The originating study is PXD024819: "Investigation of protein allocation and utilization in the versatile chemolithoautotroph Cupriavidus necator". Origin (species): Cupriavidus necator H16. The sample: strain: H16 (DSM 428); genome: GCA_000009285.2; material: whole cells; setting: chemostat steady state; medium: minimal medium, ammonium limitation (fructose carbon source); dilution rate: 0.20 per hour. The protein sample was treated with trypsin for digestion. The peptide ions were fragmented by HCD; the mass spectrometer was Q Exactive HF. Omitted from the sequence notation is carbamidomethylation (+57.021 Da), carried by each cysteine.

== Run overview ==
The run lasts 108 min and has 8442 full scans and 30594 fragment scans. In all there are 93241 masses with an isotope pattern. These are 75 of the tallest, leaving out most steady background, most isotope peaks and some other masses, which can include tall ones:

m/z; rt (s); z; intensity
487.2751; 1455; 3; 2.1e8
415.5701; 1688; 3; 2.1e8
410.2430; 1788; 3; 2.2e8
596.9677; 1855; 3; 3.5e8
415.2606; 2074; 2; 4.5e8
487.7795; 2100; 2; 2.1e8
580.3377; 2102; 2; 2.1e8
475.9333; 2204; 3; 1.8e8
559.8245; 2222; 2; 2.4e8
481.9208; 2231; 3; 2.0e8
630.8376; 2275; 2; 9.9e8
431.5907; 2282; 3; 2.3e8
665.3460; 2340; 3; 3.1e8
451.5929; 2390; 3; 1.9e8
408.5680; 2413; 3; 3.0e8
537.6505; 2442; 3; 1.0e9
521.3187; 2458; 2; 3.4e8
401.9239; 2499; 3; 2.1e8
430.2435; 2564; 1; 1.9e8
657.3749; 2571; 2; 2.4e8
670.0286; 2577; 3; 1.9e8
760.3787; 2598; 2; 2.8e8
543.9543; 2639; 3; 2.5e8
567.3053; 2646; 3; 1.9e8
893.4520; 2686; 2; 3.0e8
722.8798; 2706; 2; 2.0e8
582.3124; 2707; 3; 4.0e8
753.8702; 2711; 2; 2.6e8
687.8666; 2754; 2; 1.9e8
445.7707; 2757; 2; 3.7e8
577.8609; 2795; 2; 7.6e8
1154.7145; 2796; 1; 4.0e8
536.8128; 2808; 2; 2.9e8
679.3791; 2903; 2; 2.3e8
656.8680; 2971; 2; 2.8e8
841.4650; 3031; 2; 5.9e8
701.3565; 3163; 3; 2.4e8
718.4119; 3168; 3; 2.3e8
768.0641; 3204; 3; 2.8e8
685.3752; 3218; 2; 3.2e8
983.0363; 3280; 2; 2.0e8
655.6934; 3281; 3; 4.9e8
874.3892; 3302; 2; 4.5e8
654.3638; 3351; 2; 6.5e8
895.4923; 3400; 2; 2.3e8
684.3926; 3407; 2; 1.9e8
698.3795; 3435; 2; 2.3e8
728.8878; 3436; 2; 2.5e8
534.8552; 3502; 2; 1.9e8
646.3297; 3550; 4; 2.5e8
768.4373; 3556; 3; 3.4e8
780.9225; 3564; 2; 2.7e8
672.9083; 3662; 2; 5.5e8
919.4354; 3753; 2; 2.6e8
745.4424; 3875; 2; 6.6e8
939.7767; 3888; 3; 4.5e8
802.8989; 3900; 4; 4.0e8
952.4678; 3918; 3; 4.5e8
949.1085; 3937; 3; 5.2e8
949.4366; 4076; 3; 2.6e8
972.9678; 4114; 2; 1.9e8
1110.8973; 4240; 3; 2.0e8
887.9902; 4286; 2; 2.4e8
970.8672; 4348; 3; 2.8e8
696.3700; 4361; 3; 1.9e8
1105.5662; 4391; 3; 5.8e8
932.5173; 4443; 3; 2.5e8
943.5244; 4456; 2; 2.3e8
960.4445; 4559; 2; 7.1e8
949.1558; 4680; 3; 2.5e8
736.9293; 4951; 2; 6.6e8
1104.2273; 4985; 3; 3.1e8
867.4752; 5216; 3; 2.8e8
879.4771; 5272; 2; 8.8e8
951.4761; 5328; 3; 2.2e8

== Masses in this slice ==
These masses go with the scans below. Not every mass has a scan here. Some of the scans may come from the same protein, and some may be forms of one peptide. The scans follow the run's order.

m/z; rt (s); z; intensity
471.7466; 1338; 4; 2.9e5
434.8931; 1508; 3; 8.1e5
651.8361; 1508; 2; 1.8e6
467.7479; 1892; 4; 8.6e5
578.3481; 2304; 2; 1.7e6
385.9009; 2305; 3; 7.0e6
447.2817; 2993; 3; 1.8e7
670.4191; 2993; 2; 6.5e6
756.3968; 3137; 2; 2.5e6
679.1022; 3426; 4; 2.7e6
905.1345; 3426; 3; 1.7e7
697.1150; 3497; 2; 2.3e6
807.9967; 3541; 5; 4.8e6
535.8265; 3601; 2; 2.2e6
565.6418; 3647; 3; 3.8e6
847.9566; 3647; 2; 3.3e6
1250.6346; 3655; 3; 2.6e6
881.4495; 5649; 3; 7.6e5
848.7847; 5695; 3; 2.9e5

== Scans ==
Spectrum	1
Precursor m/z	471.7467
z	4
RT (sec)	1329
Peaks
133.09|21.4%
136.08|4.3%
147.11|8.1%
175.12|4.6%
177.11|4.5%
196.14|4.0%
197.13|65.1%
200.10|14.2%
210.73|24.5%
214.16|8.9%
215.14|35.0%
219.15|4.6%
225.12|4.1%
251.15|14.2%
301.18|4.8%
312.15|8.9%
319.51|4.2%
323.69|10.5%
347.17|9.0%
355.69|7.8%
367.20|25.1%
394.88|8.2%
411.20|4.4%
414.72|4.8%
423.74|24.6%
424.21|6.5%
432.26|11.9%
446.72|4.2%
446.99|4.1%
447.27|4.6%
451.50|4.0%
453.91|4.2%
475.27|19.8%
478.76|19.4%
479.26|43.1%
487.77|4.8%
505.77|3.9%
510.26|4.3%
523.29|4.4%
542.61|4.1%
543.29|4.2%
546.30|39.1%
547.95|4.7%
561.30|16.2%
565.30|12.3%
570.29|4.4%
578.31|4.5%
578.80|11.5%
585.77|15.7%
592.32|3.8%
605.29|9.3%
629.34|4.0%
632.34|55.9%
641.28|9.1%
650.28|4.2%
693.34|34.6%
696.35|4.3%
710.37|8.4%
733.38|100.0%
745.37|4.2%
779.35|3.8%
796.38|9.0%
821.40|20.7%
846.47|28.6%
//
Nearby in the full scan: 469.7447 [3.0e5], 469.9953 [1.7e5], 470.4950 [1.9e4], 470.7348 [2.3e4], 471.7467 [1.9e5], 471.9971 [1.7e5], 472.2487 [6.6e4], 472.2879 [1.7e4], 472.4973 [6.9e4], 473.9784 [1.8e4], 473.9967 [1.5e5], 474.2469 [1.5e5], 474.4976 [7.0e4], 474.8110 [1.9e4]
What each peak is:
147.11 y1+
432.26 y3+
561.30 y4+
632.34 y5+
733.38 y6+
367.20 y6++
846.47 y7+
423.74 y7++
487.77 y8++
523.29 y9++
696.35 y12++
510.26 y13+++
547.95 y14+++
543.29 y4-H2O+
478.76 y8-H2O++
479.26 y8-NH3++
578.31 y10-H2O++
578.80 y10-NH3++
225.12 b2-H2O+
475.27 b4-H2O+
546.30 b5-H2O+
693.34 b6-H2O+
347.17 b6-H2O++
821.40 b7-H2O+
411.20 b7-H2O++
446.72 b8-H2O++
215.14 a2+
200.10 internal QA
251.15 internal LH
Putative peptide: EILHAM[Oxidation]QAQITAEREK, probability 0.99
From: Membrane protease subunits, stomatin/prohibitin homologs (H16_A2036, Q0KA35)

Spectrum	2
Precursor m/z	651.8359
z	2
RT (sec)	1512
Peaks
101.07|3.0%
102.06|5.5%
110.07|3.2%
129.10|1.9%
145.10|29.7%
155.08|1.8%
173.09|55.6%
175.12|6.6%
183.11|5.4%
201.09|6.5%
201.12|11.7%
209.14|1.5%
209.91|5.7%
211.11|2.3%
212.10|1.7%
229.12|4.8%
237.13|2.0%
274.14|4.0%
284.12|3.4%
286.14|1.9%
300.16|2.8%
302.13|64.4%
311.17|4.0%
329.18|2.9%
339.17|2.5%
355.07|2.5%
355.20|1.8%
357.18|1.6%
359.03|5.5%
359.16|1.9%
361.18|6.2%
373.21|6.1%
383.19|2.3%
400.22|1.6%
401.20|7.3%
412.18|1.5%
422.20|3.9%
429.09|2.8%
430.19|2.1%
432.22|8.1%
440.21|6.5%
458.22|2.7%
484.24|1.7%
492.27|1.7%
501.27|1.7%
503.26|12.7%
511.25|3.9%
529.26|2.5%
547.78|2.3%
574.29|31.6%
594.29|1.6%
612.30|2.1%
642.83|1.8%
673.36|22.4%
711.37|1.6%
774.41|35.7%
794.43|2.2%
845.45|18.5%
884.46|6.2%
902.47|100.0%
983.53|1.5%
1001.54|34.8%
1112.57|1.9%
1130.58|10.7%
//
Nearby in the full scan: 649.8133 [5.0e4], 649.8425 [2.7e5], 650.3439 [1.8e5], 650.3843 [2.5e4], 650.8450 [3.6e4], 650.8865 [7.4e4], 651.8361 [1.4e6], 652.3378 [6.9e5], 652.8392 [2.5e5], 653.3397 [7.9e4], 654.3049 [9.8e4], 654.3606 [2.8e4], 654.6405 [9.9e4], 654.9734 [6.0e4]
What each peak is:
175.12 y1+
361.18 y3+
432.22 y4+
503.26 y5+
574.29 y6+
673.36 y7+
774.41 y8+
845.45 y9+
902.47 y10+
1001.54 y11+
501.27 y11++
1130.58 y12+
173.09 b2+
302.13 b3+
401.20 b4+
458.22 b5+
529.26 b6+
884.46 y10-H2O+
983.53 y11-H2O+
492.27 y11-H2O++
1112.57 y12-H2O+
155.08 b2-H2O+
284.12 b3-H2O+
383.19 b4-H2O+
440.21 b5-H2O+
511.25 b6-H2O+
612.30 b7-H2O+
711.37 b8-H2O+
145.10 a2+
274.14 a3+
373.21 a4+
642.83 p-H2O++
183.11 internal TV-H2O
201.09 internal AE
201.12 internal TV
211.11 internal EV-H2O
229.12 internal EV
286.14 internal EVG
300.16 internal AEV
329.18 internal VGAT
357.18 internal AEVG
102.06 immonium E
Putative peptide: TAEVGATVAAAGER, probability 0.99
From: Glutamine amidotransferase (H16_A1917, Q0KAF3)

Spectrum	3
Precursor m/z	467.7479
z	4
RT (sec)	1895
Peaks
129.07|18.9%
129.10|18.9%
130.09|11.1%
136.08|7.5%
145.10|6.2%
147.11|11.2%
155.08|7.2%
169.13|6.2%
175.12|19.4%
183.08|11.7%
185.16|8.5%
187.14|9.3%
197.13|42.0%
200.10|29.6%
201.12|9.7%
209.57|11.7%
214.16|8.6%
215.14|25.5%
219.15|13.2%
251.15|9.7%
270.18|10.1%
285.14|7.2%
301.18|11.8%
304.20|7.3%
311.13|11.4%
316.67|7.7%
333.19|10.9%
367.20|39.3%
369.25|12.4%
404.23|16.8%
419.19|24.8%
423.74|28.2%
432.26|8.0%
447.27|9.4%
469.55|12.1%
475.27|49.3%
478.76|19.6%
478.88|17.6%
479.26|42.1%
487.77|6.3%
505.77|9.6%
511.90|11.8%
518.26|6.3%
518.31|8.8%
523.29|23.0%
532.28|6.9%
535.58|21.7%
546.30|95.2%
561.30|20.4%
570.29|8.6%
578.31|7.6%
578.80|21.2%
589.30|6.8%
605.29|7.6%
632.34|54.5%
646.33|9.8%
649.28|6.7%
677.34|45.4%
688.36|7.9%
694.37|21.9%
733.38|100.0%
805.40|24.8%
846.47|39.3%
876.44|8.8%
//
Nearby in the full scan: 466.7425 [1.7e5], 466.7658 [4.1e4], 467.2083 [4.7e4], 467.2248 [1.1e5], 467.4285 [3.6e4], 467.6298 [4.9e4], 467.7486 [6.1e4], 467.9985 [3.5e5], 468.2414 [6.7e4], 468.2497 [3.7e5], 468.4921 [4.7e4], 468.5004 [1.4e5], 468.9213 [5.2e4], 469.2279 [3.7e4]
Compared with scan 1, the neutral mass is about 16.00 Da lighter. The peaks in common include that scan's y4+, y5+, y6+, y6++, y7+, y7++, y8++ and y9++. Shifted by that mass, divided by the ion's charge: scan 1's y12++ to 688.36.
What each peak is:
147.11 y1+
432.26 y3+
561.30 y4+
632.34 y5+
316.67 y5++
733.38 y6+
367.20 y6++
846.47 y7+
423.74 y7++
487.77 y8++
523.29 y9++
688.36 y12++
129.10 y1-H2O+
130.09 y1-NH3+
478.76 y8-H2O++
479.26 y8-NH3++
578.31 y10-H2O++
578.80 y10-NH3++
475.27 b4-H2O+
546.30 b5-H2O+
677.34 b6-H2O+
805.40 b7-H2O+
876.44 b8-H2O+
215.14 a2+
200.10 internal QA
251.15 internal LH
Putative peptide: EILHAMQAQITAEREK, probability 0.99
From: Membrane protease subunits, stomatin/prohibitin homologs (H16_A2036, Q0KA35)

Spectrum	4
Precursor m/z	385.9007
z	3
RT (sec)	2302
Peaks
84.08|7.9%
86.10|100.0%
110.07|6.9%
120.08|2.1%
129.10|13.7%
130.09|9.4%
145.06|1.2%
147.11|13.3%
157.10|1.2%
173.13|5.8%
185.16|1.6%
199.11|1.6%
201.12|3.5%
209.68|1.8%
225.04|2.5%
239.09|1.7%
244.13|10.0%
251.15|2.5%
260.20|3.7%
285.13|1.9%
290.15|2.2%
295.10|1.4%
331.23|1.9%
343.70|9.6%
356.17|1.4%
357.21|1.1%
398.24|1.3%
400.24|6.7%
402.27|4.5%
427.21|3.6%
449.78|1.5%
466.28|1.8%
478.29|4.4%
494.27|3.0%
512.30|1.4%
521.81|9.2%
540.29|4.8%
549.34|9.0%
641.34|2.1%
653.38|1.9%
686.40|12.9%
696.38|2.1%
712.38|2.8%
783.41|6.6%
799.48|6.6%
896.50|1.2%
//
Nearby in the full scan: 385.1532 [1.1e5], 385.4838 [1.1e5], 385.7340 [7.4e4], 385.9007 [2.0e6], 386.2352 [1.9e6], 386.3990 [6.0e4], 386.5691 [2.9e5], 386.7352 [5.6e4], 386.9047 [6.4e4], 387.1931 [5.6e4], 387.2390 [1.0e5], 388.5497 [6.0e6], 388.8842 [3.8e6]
What each peak is:
147.11 y1+
260.20 y2+
331.23 y3+
402.27 y4+
549.34 y5+
686.40 y6+
343.70 y6++
799.48 y7+
400.24 y7++
449.78 y8++
478.29 y9++
521.81 y10++
201.12 b2+
357.21 b4+
896.50 b9+
129.10 y1-H2O+
130.09 y1-NH3+
173.13 a2+
145.06 internal SG
157.10 internal GV
244.13 internal SGV
251.15 internal IH
285.13 internal HF
290.15 internal FAA
356.17 internal HFA
427.21 internal HFAA
84.08 immonium K-NH3
86.10 immonium L/I
110.07 immonium H
120.08 immonium F
Putative peptide: ISGVIHFAALK, probability 0.99
From: UDP-glucose 4-epimerase (galE, Q0K4P7)

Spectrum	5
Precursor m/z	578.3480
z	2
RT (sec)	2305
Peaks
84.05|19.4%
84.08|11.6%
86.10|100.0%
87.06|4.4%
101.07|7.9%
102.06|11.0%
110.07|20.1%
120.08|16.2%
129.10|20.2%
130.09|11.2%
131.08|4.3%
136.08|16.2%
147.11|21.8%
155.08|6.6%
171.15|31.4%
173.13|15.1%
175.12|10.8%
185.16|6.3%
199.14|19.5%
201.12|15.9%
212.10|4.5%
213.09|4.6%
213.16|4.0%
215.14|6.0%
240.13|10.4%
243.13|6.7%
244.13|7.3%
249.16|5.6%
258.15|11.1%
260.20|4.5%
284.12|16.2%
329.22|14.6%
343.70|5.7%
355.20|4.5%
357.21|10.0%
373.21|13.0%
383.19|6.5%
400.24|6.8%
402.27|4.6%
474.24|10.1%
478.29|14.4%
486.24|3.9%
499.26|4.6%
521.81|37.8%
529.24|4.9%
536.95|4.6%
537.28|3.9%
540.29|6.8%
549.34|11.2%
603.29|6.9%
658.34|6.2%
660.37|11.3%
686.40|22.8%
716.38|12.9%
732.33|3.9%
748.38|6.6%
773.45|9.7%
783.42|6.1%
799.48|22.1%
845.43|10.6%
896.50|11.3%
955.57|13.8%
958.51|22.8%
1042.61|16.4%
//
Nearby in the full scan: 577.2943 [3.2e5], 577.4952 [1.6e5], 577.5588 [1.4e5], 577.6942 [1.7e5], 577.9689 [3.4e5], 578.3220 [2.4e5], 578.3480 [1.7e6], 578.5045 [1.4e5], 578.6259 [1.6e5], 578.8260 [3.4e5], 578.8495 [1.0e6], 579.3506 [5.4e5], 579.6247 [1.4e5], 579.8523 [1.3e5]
The same neutral mass as scan 4, at another charge and at about the same time. Recurring here: that scan's y4+, y5+, y6+, y6++, y7+, y7++, y9++ and y10++.
What each peak is:
147.11 y1+
260.20 y2+
402.27 y4+
549.34 y5+
686.40 y6+
343.70 y6++
799.48 y7+
400.24 y7++
955.57 y9+
478.29 y9++
1042.61 y10+
521.81 y10++
201.12 b2+
258.15 b3+
357.21 b4+
896.50 b9+
129.10 y1-H2O+
130.09 y1-NH3+
240.13 b3-H2O+
173.13 a2+
329.22 a4+
185.16 internal VI-CO
213.16 internal VI
244.13 internal SGV
84.08 immonium K-NH3
86.10 immonium L/I
110.07 immonium H
120.08 immonium F
Putative peptide: ISGVIHFAALK, probability 0.99
From: UDP-glucose 4-epimerase (galE, Q0K4P7)
Probably mixed in: VVLELETPEK (2+, m/z 578.83): b2+ 199.14, y3+ 373.21, y6+ 716.38, y7+ 845.43, y8+ 958.51

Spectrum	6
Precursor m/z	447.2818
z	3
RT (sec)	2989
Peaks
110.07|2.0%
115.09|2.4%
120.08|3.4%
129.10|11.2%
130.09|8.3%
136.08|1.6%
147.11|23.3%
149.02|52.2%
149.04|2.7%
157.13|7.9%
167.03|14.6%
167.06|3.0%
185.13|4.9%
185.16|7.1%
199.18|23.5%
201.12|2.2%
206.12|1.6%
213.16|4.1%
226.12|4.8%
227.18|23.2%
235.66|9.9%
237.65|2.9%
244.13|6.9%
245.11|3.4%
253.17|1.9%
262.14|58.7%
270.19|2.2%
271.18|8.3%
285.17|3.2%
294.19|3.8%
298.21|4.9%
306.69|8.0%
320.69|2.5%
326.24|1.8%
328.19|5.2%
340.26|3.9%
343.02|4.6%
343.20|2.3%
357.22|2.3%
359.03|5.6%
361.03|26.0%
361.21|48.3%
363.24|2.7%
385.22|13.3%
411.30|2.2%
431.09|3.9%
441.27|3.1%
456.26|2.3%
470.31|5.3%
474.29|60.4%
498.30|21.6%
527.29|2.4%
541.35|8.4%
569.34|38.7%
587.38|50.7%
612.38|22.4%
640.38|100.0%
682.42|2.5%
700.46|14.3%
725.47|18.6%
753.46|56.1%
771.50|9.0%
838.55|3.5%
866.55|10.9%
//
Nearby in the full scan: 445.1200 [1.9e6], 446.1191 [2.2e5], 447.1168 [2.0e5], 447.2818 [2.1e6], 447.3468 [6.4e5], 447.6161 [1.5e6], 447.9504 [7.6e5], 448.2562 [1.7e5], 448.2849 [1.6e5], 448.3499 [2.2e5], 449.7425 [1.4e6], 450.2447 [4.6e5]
What each peak is:
147.11 y1+
262.14 y2+
361.21 y3+
474.29 y4+
237.65 y4++
587.38 y5+
294.19 y5++
700.46 y6+
771.50 y7+
270.19 b2+
385.22 b3+
498.30 b4+
569.34 b5+
285.17 b5++
640.38 b6+
320.69 b6++
753.46 b7+
866.55 b8+
129.10 y1-H2O+
130.09 y1-NH3+
244.13 y2-H2O+
245.11 y2-NH3+
343.20 y3-H2O+
253.17 b2-NH3+
357.22 a3+
470.31 a4+
541.35 a5+
612.38 a6+
725.47 a7+
838.55 a8+
157.13 internal IA-CO
185.13 internal IA
185.16 internal LV-CO
199.18 internal LL-CO
213.16 internal LV
227.18 internal LL
298.21 internal ALL
326.24 internal LLV
328.19 internal LVD
340.26 internal LLL
411.30 internal ALLL
441.27 internal LLVD
456.26 internal RDIA
Putative peptide: IRDIAALLLVDK, probability 0.99
From: Protein CbxX, chromosomal (cbxXC, P40118) (or a close relative)

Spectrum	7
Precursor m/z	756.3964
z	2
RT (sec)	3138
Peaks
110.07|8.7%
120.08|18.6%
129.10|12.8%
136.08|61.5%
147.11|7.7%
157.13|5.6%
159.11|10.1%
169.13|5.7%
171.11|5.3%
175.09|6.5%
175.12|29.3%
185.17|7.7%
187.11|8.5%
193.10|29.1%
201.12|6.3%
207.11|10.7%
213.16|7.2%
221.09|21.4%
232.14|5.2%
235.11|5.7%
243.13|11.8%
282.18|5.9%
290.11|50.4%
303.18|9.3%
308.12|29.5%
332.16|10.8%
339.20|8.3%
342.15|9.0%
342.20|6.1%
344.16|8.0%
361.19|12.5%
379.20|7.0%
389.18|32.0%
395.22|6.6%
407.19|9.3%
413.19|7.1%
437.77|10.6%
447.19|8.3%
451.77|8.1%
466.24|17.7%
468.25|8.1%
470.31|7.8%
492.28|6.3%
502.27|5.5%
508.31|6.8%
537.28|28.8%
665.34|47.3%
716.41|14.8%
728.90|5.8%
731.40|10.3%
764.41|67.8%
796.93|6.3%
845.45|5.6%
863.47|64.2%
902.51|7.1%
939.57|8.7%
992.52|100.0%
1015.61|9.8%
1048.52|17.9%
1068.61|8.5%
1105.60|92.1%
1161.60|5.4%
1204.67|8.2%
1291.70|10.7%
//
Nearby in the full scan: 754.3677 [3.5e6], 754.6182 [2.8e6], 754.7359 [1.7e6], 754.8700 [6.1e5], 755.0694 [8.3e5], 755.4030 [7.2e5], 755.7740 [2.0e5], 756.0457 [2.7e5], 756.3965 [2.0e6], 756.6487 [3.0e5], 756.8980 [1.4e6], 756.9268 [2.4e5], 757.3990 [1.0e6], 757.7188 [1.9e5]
What each peak is:
175.12 y1+
303.18 y2+
466.24 y3+
537.28 y4+
665.34 y5+
764.41 y6+
863.47 y7+
992.52 y8+
1105.60 y9+
1204.67 y10+
1291.70 y11+
221.09 b2+
308.12 b3+
407.19 b4+
290.11 b3-H2O+
389.18 b4-H2O+
502.27 b5-H2O+
193.10 a2+
379.20 a4+
159.11 internal SV-CO
185.17 internal VL-CO
187.11 internal SV
207.11 internal AY-CO
213.16 internal VL
235.11 internal AY
243.13 internal LE
342.20 internal VLE
136.08 immonium Y
Putative peptide: GYSVLEVVQAYQR, probability 0.99
From: UDP-glucose 4-epimerase (galE, Q0K4P7)

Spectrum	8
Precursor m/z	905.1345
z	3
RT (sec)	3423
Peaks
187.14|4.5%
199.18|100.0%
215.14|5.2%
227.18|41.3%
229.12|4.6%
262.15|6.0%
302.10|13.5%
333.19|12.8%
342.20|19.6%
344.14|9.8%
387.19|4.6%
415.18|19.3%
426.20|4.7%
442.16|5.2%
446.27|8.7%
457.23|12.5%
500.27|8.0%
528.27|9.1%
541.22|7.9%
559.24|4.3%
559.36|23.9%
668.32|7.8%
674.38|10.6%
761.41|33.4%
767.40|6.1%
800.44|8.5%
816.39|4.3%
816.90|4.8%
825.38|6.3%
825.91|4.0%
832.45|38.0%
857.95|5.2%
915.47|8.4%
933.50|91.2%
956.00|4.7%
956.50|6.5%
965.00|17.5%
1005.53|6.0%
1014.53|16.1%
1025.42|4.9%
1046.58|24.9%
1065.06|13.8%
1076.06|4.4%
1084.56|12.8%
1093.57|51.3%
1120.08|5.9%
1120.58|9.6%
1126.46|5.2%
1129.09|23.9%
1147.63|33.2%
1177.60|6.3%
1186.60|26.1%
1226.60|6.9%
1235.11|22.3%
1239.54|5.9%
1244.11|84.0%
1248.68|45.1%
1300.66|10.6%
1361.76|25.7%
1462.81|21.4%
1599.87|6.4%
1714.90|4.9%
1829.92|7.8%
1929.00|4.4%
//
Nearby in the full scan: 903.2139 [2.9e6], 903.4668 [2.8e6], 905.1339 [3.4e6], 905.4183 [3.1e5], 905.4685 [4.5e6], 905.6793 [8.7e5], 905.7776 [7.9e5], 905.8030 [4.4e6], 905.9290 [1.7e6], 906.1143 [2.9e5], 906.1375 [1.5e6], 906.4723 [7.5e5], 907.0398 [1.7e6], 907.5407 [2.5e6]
What each peak is:
262.15 y2+
333.19 y3+
446.27 y4+
559.36 y5+
674.38 y6+
761.41 y7+
832.45 y8+
933.50 y9+
1046.58 y10+
1147.63 y11+
1248.68 y12+
1361.76 y13+
1462.81 y14+
1599.87 y15+
800.44 y15++
1714.90 y16+
857.95 y16++
1829.92 y17+
915.47 y17++
1929.00 y18+
965.00 y18++
1014.53 y19++
1065.06 y20++
1093.57 y21++
1129.09 y22++
1186.60 y23++
1244.11 y24++
1300.66 y25++
227.18 b2+
342.20 b3+
457.23 b4+
528.27 b5+
956.00 y18-H2O++
1005.53 y19-H2O++
1084.56 y21-H2O++
1120.08 y22-H2O++
1120.58 y22-NH3++
1177.60 y23-H2O++
1235.11 y24-H2O++
668.32 b7-H2O+
767.40 b8-H2O+
199.18 a2+
500.27 a5+
187.14 internal TL-CO
215.14 internal TL
229.12 internal LD
302.10 internal DDA
344.14 internal LDD
387.19 internal ASDL
415.18 internal LDDA
956.50 y18-H2O++ iso1
Putative peptide: LLDDAGTVVDDHTLTTITASDLLASR, probability 0.99
From: Protein CbxX, chromosomal (cbxXC, P40118)

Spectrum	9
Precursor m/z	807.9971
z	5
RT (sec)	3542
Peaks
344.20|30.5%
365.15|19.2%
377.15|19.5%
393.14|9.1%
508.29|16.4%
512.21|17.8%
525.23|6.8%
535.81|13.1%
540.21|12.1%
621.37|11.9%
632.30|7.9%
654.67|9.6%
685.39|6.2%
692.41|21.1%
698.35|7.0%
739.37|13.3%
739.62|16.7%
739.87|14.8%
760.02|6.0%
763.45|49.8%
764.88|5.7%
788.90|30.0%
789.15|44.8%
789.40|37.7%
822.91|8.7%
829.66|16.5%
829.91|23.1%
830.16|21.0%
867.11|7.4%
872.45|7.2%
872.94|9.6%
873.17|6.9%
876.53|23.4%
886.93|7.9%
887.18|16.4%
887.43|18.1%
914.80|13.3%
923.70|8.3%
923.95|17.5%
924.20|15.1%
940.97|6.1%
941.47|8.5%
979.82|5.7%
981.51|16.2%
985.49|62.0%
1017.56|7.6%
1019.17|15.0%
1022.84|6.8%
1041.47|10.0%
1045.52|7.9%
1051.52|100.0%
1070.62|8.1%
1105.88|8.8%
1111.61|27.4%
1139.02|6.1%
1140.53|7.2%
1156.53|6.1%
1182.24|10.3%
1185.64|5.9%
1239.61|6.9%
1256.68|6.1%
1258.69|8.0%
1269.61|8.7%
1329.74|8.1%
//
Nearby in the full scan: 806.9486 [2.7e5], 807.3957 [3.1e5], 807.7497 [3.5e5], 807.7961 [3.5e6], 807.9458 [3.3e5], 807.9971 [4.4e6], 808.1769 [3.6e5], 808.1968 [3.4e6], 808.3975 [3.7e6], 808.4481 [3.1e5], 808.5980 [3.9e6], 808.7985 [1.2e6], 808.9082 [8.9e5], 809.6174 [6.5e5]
What each peak is:
508.29 y4+
621.37 y5+
692.41 y6+
763.45 y7+
876.53 y8+
535.81 y10++
1185.64 y11+
1256.68 y12+
685.39 y13++
822.91 y15++
872.45 y16++
940.97 y17++
914.80 y25+++
985.49 y27+++
1019.17 y28+++
1051.52 y29+++
1105.88 y30+++
1182.24 y33+++
344.20 b3+
377.15 internal FGGD
393.14 internal GGDY
941.47 y17++ iso1
Putative peptide: LMVFGGDYPTPDGTGVRDYIHVCDLADGHLAALGYLR picked at isotope +1, probability 0.99
From: UDP-glucose 4-epimerase (galE, Q0K4P7)

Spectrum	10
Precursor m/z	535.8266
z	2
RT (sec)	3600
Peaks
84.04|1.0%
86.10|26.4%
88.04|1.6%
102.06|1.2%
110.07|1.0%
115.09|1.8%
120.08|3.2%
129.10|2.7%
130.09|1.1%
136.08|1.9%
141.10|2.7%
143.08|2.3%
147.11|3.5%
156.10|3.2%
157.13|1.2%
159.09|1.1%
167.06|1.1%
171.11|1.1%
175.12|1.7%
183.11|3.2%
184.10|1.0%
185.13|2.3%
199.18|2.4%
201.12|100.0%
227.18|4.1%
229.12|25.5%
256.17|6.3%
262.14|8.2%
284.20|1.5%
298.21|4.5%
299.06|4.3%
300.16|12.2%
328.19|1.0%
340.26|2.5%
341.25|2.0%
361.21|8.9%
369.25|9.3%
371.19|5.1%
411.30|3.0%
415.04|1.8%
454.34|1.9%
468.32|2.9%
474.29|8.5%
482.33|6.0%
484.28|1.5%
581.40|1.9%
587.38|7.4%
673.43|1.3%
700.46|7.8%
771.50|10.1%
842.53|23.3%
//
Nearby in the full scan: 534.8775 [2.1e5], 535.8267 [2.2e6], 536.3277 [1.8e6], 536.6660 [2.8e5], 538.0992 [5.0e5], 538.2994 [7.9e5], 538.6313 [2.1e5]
Compared with scan 6, the neutral mass is about 269.18 Da lighter. Recurring here: scan 6's y1+, y2+, y3+, y4+, y5+, y6+ and y7+. Shifted by that mass: that scan's b4+ to 229.12 (b2+ here), b5+ to 300.16 (b3+ here), b6+ to 371.19 (b4+ here), b7+ to 484.28 (b5+ here).
What each peak is:
147.11 y1+
262.14 y2+
361.21 y3+
474.29 y4+
587.38 y5+
700.46 y6+
771.50 y7+
842.53 y8+
229.12 b2+
300.16 b3+
371.19 b4+
484.28 b5+
129.10 y1-H2O+
130.09 y1-NH3+
88.04 a1+
201.12 a2+
115.09 internal AA-CO
143.08 internal AA
157.13 internal IA-CO
185.13 internal IA
199.18 internal LL-CO
227.18 internal LL
256.17 internal IAA
298.21 internal ALL
328.19 internal LVD
340.26 internal LLL
369.25 internal IAAL
411.30 internal ALLL
86.10 immonium L/I
Putative peptide: DIAALLLVDK, probability 0.99
From: Protein CbxX, chromosomal (cbxXC, P40118) (or a close relative)

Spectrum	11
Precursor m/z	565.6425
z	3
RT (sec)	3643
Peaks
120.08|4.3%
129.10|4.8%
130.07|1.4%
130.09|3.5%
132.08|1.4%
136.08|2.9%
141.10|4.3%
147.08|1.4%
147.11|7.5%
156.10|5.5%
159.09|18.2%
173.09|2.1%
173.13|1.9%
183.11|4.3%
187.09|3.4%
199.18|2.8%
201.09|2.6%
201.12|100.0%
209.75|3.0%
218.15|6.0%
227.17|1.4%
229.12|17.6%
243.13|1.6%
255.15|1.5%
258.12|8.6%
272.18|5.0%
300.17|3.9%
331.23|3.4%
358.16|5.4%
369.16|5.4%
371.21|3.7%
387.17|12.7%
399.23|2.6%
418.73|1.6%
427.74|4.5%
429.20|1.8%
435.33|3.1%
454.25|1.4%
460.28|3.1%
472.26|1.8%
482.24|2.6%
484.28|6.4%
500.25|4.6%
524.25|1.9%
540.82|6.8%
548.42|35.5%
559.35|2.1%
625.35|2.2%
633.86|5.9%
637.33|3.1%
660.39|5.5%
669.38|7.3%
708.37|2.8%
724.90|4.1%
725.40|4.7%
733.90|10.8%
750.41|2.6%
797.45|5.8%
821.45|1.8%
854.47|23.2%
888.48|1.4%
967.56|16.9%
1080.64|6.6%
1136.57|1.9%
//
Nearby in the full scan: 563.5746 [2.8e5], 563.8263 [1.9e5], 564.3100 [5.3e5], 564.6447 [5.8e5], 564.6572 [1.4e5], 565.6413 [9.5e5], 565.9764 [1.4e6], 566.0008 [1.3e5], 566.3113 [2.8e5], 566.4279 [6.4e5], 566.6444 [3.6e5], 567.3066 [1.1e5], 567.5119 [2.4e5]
What each peak is:
147.11 y1+
218.15 y2+
331.23 y3+
460.28 y4+
559.35 y5+
660.39 y6+
797.45 y7+
399.23 y7++
854.47 y8+
427.74 y8++
967.56 y9+
484.28 y9++
1080.64 y10+
540.82 y10++
633.86 y11++
669.38 y12++
733.90 y13++
229.12 b2+
358.16 b3+
429.20 b4+
1136.57 b10+
129.10 y1-H2O+
130.09 y1-NH3+
418.73 y8-H2O++
625.35 y11-NH3++
724.90 y13-H2O++
201.12 a2+
173.09 internal EA-CO
199.18 internal LI-CO
201.09 internal EA
227.17 internal LI
243.13 internal IE
258.12 internal AW
272.18 internal WL-CO
300.17 internal WL
369.16 internal EAW-H2O
371.21 internal AWL
387.17 internal EAW
500.25 internal IEAW
159.09 immonium W
725.40 y13-H2O++ iso1
Putative peptide: DIEAWLIGHTVELAK, probability 0.99
From: Glutamine amidotransferase (H16_A1917, Q0KAF3)

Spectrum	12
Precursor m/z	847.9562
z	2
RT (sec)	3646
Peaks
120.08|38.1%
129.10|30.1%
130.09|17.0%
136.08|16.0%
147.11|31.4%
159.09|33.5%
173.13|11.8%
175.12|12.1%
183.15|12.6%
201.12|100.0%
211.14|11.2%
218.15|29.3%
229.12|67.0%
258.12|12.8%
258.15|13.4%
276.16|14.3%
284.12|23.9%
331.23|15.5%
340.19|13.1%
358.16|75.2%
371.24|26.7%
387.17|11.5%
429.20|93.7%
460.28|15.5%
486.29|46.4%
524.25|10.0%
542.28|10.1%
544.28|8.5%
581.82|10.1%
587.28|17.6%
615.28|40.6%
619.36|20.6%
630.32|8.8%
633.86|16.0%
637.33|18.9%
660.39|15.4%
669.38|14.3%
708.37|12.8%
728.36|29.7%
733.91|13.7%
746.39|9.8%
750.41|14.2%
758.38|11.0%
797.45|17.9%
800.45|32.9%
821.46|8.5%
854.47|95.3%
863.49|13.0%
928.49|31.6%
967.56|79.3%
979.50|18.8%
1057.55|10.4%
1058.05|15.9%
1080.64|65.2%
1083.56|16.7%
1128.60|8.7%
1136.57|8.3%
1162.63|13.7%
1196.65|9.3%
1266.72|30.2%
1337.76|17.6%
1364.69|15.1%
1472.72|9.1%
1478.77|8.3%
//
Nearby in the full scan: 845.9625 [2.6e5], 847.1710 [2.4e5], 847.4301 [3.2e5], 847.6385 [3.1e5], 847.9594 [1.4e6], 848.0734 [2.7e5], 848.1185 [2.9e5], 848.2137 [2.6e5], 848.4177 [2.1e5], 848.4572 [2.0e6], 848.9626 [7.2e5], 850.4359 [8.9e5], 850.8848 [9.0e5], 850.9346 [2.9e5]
Same neutral mass as scan 11, in a different charge state and at about the same time. Recurring here: that scan's y6+, y7+, y8+, y9+, y10+, y11++, y12++ and y13++.
What each peak is:
147.11 y1+
218.15 y2+
331.23 y3+
460.28 y4+
660.39 y6+
797.45 y7+
854.47 y8+
967.56 y9+
1080.64 y10+
1266.72 y11+
633.86 y11++
1337.76 y12+
669.38 y12++
733.91 y13++
229.12 b2+
358.16 b3+
429.20 b4+
615.28 b5+
728.36 b6+
1136.57 b10+
1364.69 b12+
129.10 y1-H2O+
130.09 y1-NH3+
201.12 a2+
587.28 a5+
258.12 internal AW
387.17 internal EAW
159.09 immonium W
Putative peptide: DIEAWLIGHTVELAK, probability 0.99
From: Glutamine amidotransferase (H16_A1917, Q0KAF3)

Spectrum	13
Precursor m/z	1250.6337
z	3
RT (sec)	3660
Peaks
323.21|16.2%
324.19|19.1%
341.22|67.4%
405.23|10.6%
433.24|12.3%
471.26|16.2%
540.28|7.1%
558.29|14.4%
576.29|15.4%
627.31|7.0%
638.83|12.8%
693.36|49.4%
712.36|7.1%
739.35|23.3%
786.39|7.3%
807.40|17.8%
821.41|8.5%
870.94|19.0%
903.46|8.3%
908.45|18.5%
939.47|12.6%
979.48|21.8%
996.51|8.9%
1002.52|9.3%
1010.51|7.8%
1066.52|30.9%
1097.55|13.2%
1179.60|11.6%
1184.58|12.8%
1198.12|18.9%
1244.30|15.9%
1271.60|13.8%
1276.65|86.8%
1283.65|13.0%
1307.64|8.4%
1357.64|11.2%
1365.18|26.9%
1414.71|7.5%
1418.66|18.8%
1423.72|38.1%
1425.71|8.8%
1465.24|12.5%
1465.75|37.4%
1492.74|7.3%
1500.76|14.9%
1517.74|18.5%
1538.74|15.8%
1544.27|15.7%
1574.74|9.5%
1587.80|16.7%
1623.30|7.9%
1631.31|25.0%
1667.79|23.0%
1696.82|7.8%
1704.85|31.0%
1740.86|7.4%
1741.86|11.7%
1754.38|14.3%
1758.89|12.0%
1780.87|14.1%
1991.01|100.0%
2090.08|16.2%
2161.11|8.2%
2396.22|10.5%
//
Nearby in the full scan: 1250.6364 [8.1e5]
What each peak is:
433.24 y4+
693.36 y6+
807.40 y7+
908.45 y8+
979.48 y9+
1066.52 y10+
1179.60 y11+
1276.65 y12+
638.83 y12++
1423.72 y13+
712.36 y13++
1538.74 y14+
1667.79 y15+
1780.87 y16+
1991.01 y18+
2090.08 y19+
2161.11 y20+
1198.12 y22++
1283.65 y24++
1365.18 y25++
1414.71 y26++
1465.24 y27++
1500.76 y28++
1544.27 y29++
1587.80 y30++
1631.31 y31++
1704.85 y32++
1754.38 y33++
341.22 b3+
1758.89 b17+
323.21 b3-H2O+
324.19 b3-NH3+
471.26 b4-NH3+
558.29 b5-NH3+
903.46 b9-H2O+
1002.52 b10-H2O+
821.41 b16-H2O++
1740.86 b17-H2O+
1741.86 b17-NH3+
870.94 b17-H2O++
1244.30 p-H2O+++
405.23 internal PHAV
1465.75 y27++ iso1
Putative peptide: QLVFSSSATVYGNPHAVPILEDFPLSATNPYGQTK picked at isotope +1, probability 0.99
From: UDP-glucose 4-epimerase (galE, Q0K4P7)

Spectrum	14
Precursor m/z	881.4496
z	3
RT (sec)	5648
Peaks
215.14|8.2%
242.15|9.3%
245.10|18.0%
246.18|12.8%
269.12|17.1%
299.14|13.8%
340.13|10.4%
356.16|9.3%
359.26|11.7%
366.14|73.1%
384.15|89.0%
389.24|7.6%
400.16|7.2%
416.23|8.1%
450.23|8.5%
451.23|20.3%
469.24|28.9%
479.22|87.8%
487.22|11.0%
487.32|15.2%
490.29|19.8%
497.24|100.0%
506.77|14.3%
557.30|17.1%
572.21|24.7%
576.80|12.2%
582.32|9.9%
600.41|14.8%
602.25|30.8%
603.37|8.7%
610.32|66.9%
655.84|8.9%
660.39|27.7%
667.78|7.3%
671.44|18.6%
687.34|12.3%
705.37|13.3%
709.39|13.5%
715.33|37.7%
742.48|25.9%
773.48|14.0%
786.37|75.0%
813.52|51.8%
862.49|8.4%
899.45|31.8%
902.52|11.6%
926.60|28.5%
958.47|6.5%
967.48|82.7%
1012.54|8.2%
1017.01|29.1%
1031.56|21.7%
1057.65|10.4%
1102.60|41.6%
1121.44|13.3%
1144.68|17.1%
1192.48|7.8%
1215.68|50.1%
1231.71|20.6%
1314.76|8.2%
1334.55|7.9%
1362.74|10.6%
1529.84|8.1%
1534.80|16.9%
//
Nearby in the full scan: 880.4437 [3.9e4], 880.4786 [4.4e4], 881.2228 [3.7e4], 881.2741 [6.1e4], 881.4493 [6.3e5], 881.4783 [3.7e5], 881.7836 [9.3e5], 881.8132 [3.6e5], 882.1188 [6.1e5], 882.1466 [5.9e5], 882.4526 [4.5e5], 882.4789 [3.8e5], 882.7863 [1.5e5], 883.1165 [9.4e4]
What each peak is:
246.18 y2+
359.26 y3+
487.32 y4+
600.41 y5+
671.44 y6+
742.48 y7+
813.52 y8+
926.60 y9+
1057.65 y10+
1144.68 y11+
1231.71 y12+
1362.74 y13+
1534.80 y15+
967.48 y19++
1017.01 y20++
384.15 b4+
497.24 b5+
610.32 b6+
709.39 b7+
958.47 y19-H2O++
366.14 b4-H2O+
479.22 b5-H2O+
356.16 a4+
469.24 a5+
582.32 a6+
215.14 internal TL
242.15 internal LQ
269.12 internal PGN
400.16 internal PGNM
572.21 internal PGNMGD
Putative peptide: [Gln->pyro-Glu]-QGNTLIVPGNMGDMSSMIAAALQIVK, probability 0.99
From: Membrane protease subunits, stomatin/prohibitin homologs (H16_A2036, Q0KA35)

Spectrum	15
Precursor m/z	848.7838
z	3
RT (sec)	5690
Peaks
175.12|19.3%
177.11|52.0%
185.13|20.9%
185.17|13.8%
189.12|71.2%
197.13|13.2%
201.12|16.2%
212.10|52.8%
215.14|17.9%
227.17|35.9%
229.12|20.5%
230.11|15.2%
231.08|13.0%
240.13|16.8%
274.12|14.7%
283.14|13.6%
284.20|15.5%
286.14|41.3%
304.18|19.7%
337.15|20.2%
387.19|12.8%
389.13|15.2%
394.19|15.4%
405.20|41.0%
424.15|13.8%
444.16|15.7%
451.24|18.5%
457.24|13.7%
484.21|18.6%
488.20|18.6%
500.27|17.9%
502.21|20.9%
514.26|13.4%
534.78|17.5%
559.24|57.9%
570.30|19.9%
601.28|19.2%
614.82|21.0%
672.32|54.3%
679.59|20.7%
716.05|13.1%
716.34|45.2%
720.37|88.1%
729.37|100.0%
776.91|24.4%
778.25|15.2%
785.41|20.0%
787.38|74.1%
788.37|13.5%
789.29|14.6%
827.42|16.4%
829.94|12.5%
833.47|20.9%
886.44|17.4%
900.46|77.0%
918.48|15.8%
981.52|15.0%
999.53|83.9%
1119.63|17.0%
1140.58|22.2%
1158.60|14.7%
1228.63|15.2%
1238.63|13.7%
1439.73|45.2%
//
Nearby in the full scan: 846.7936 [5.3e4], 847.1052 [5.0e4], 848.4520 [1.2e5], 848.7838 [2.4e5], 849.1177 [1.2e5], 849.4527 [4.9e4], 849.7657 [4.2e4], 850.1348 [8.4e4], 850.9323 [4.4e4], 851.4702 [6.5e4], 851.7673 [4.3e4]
What each peak is: none made
Putative peptide: none found

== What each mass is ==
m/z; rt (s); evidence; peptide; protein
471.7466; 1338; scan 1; EILHAM[Oxidation]QAQITAEREK; Membrane protease subunits, stomatin/prohibitin homologs (Q0KA35)
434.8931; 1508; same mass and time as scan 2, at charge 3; TAEVGATVAAAGER; Glutamine amidotransferase (Q0KAF3)
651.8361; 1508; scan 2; TAEVGATVAAAGER; Glutamine amidotransferase (Q0KAF3)
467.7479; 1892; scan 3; EILHAMQAQITAEREK; Membrane protease subunits, stomatin/prohibitin homologs (Q0KA35)
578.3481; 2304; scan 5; ISGVIHFAALK; galE
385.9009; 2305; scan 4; ISGVIHFAALK; galE
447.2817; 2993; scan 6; IRDIAALLLVDK; cbxXC (or a close relative)
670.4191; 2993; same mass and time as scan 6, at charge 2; IRDIAALLLVDK; cbxXC (or a close relative)
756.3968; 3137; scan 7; GYSVLEVVQAYQR; galE
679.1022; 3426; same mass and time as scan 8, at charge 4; LLDDAGTVVDDHTLTTITASDLLASR; cbxXC
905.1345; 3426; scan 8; LLDDAGTVVDDHTLTTITASDLLASR; cbxXC
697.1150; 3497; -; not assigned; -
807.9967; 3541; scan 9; LMVFGGDYPTPDGTGVRDYIHVCDLADGHLAALGYLR picked at isotope +1; galE
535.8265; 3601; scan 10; DIAALLLVDK; cbxXC (or a close relative)
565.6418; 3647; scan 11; DIEAWLIGHTVELAK; Glutamine amidotransferase (Q0KAF3)
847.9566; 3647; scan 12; DIEAWLIGHTVELAK; Glutamine amidotransferase (Q0KAF3)
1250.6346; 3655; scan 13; QLVFSSSATVYGNPHAVPILEDFPLSATNPYGQTK picked at isotope +1; galE
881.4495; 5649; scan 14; [Gln->pyro-Glu]-QGNTLIVPGNMGDMSSMIAAALQIVK; Membrane protease subunits, stomatin/prohibitin homologs (Q0KA35)
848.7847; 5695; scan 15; not assigned; -

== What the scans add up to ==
- Scans 1, 3 and 14: 2 peptides of Membrane protease subunits, stomatin/prohibitin homologs (H16_A2036, Q0KA35). These scans cover residues 172-187 and 279-304 of its 310 residues.
- Scans 2, 11 and 12: 2 peptides of Glutamine amidotransferase (H16_A1917, Q0KAF3). These scans cover residues 185-199 and 211-224 of its 235 residues.
- Scans 4, 5, 7, 9 and 13: 4 peptides of UDP-glucose 4-epimerase (galE, Q0K4P7). These scans cover residues 76-86, 120-154, 216-252 and 267-279 of its 339 residues.
- Scans 6, 8 and 10: 3 peptides of Protein CbxX, chromosomal (cbxXC, P40118). These scans cover residues 54-65 and 277-302 of its 317 residues. 2 of the peptides could also come from a close relative.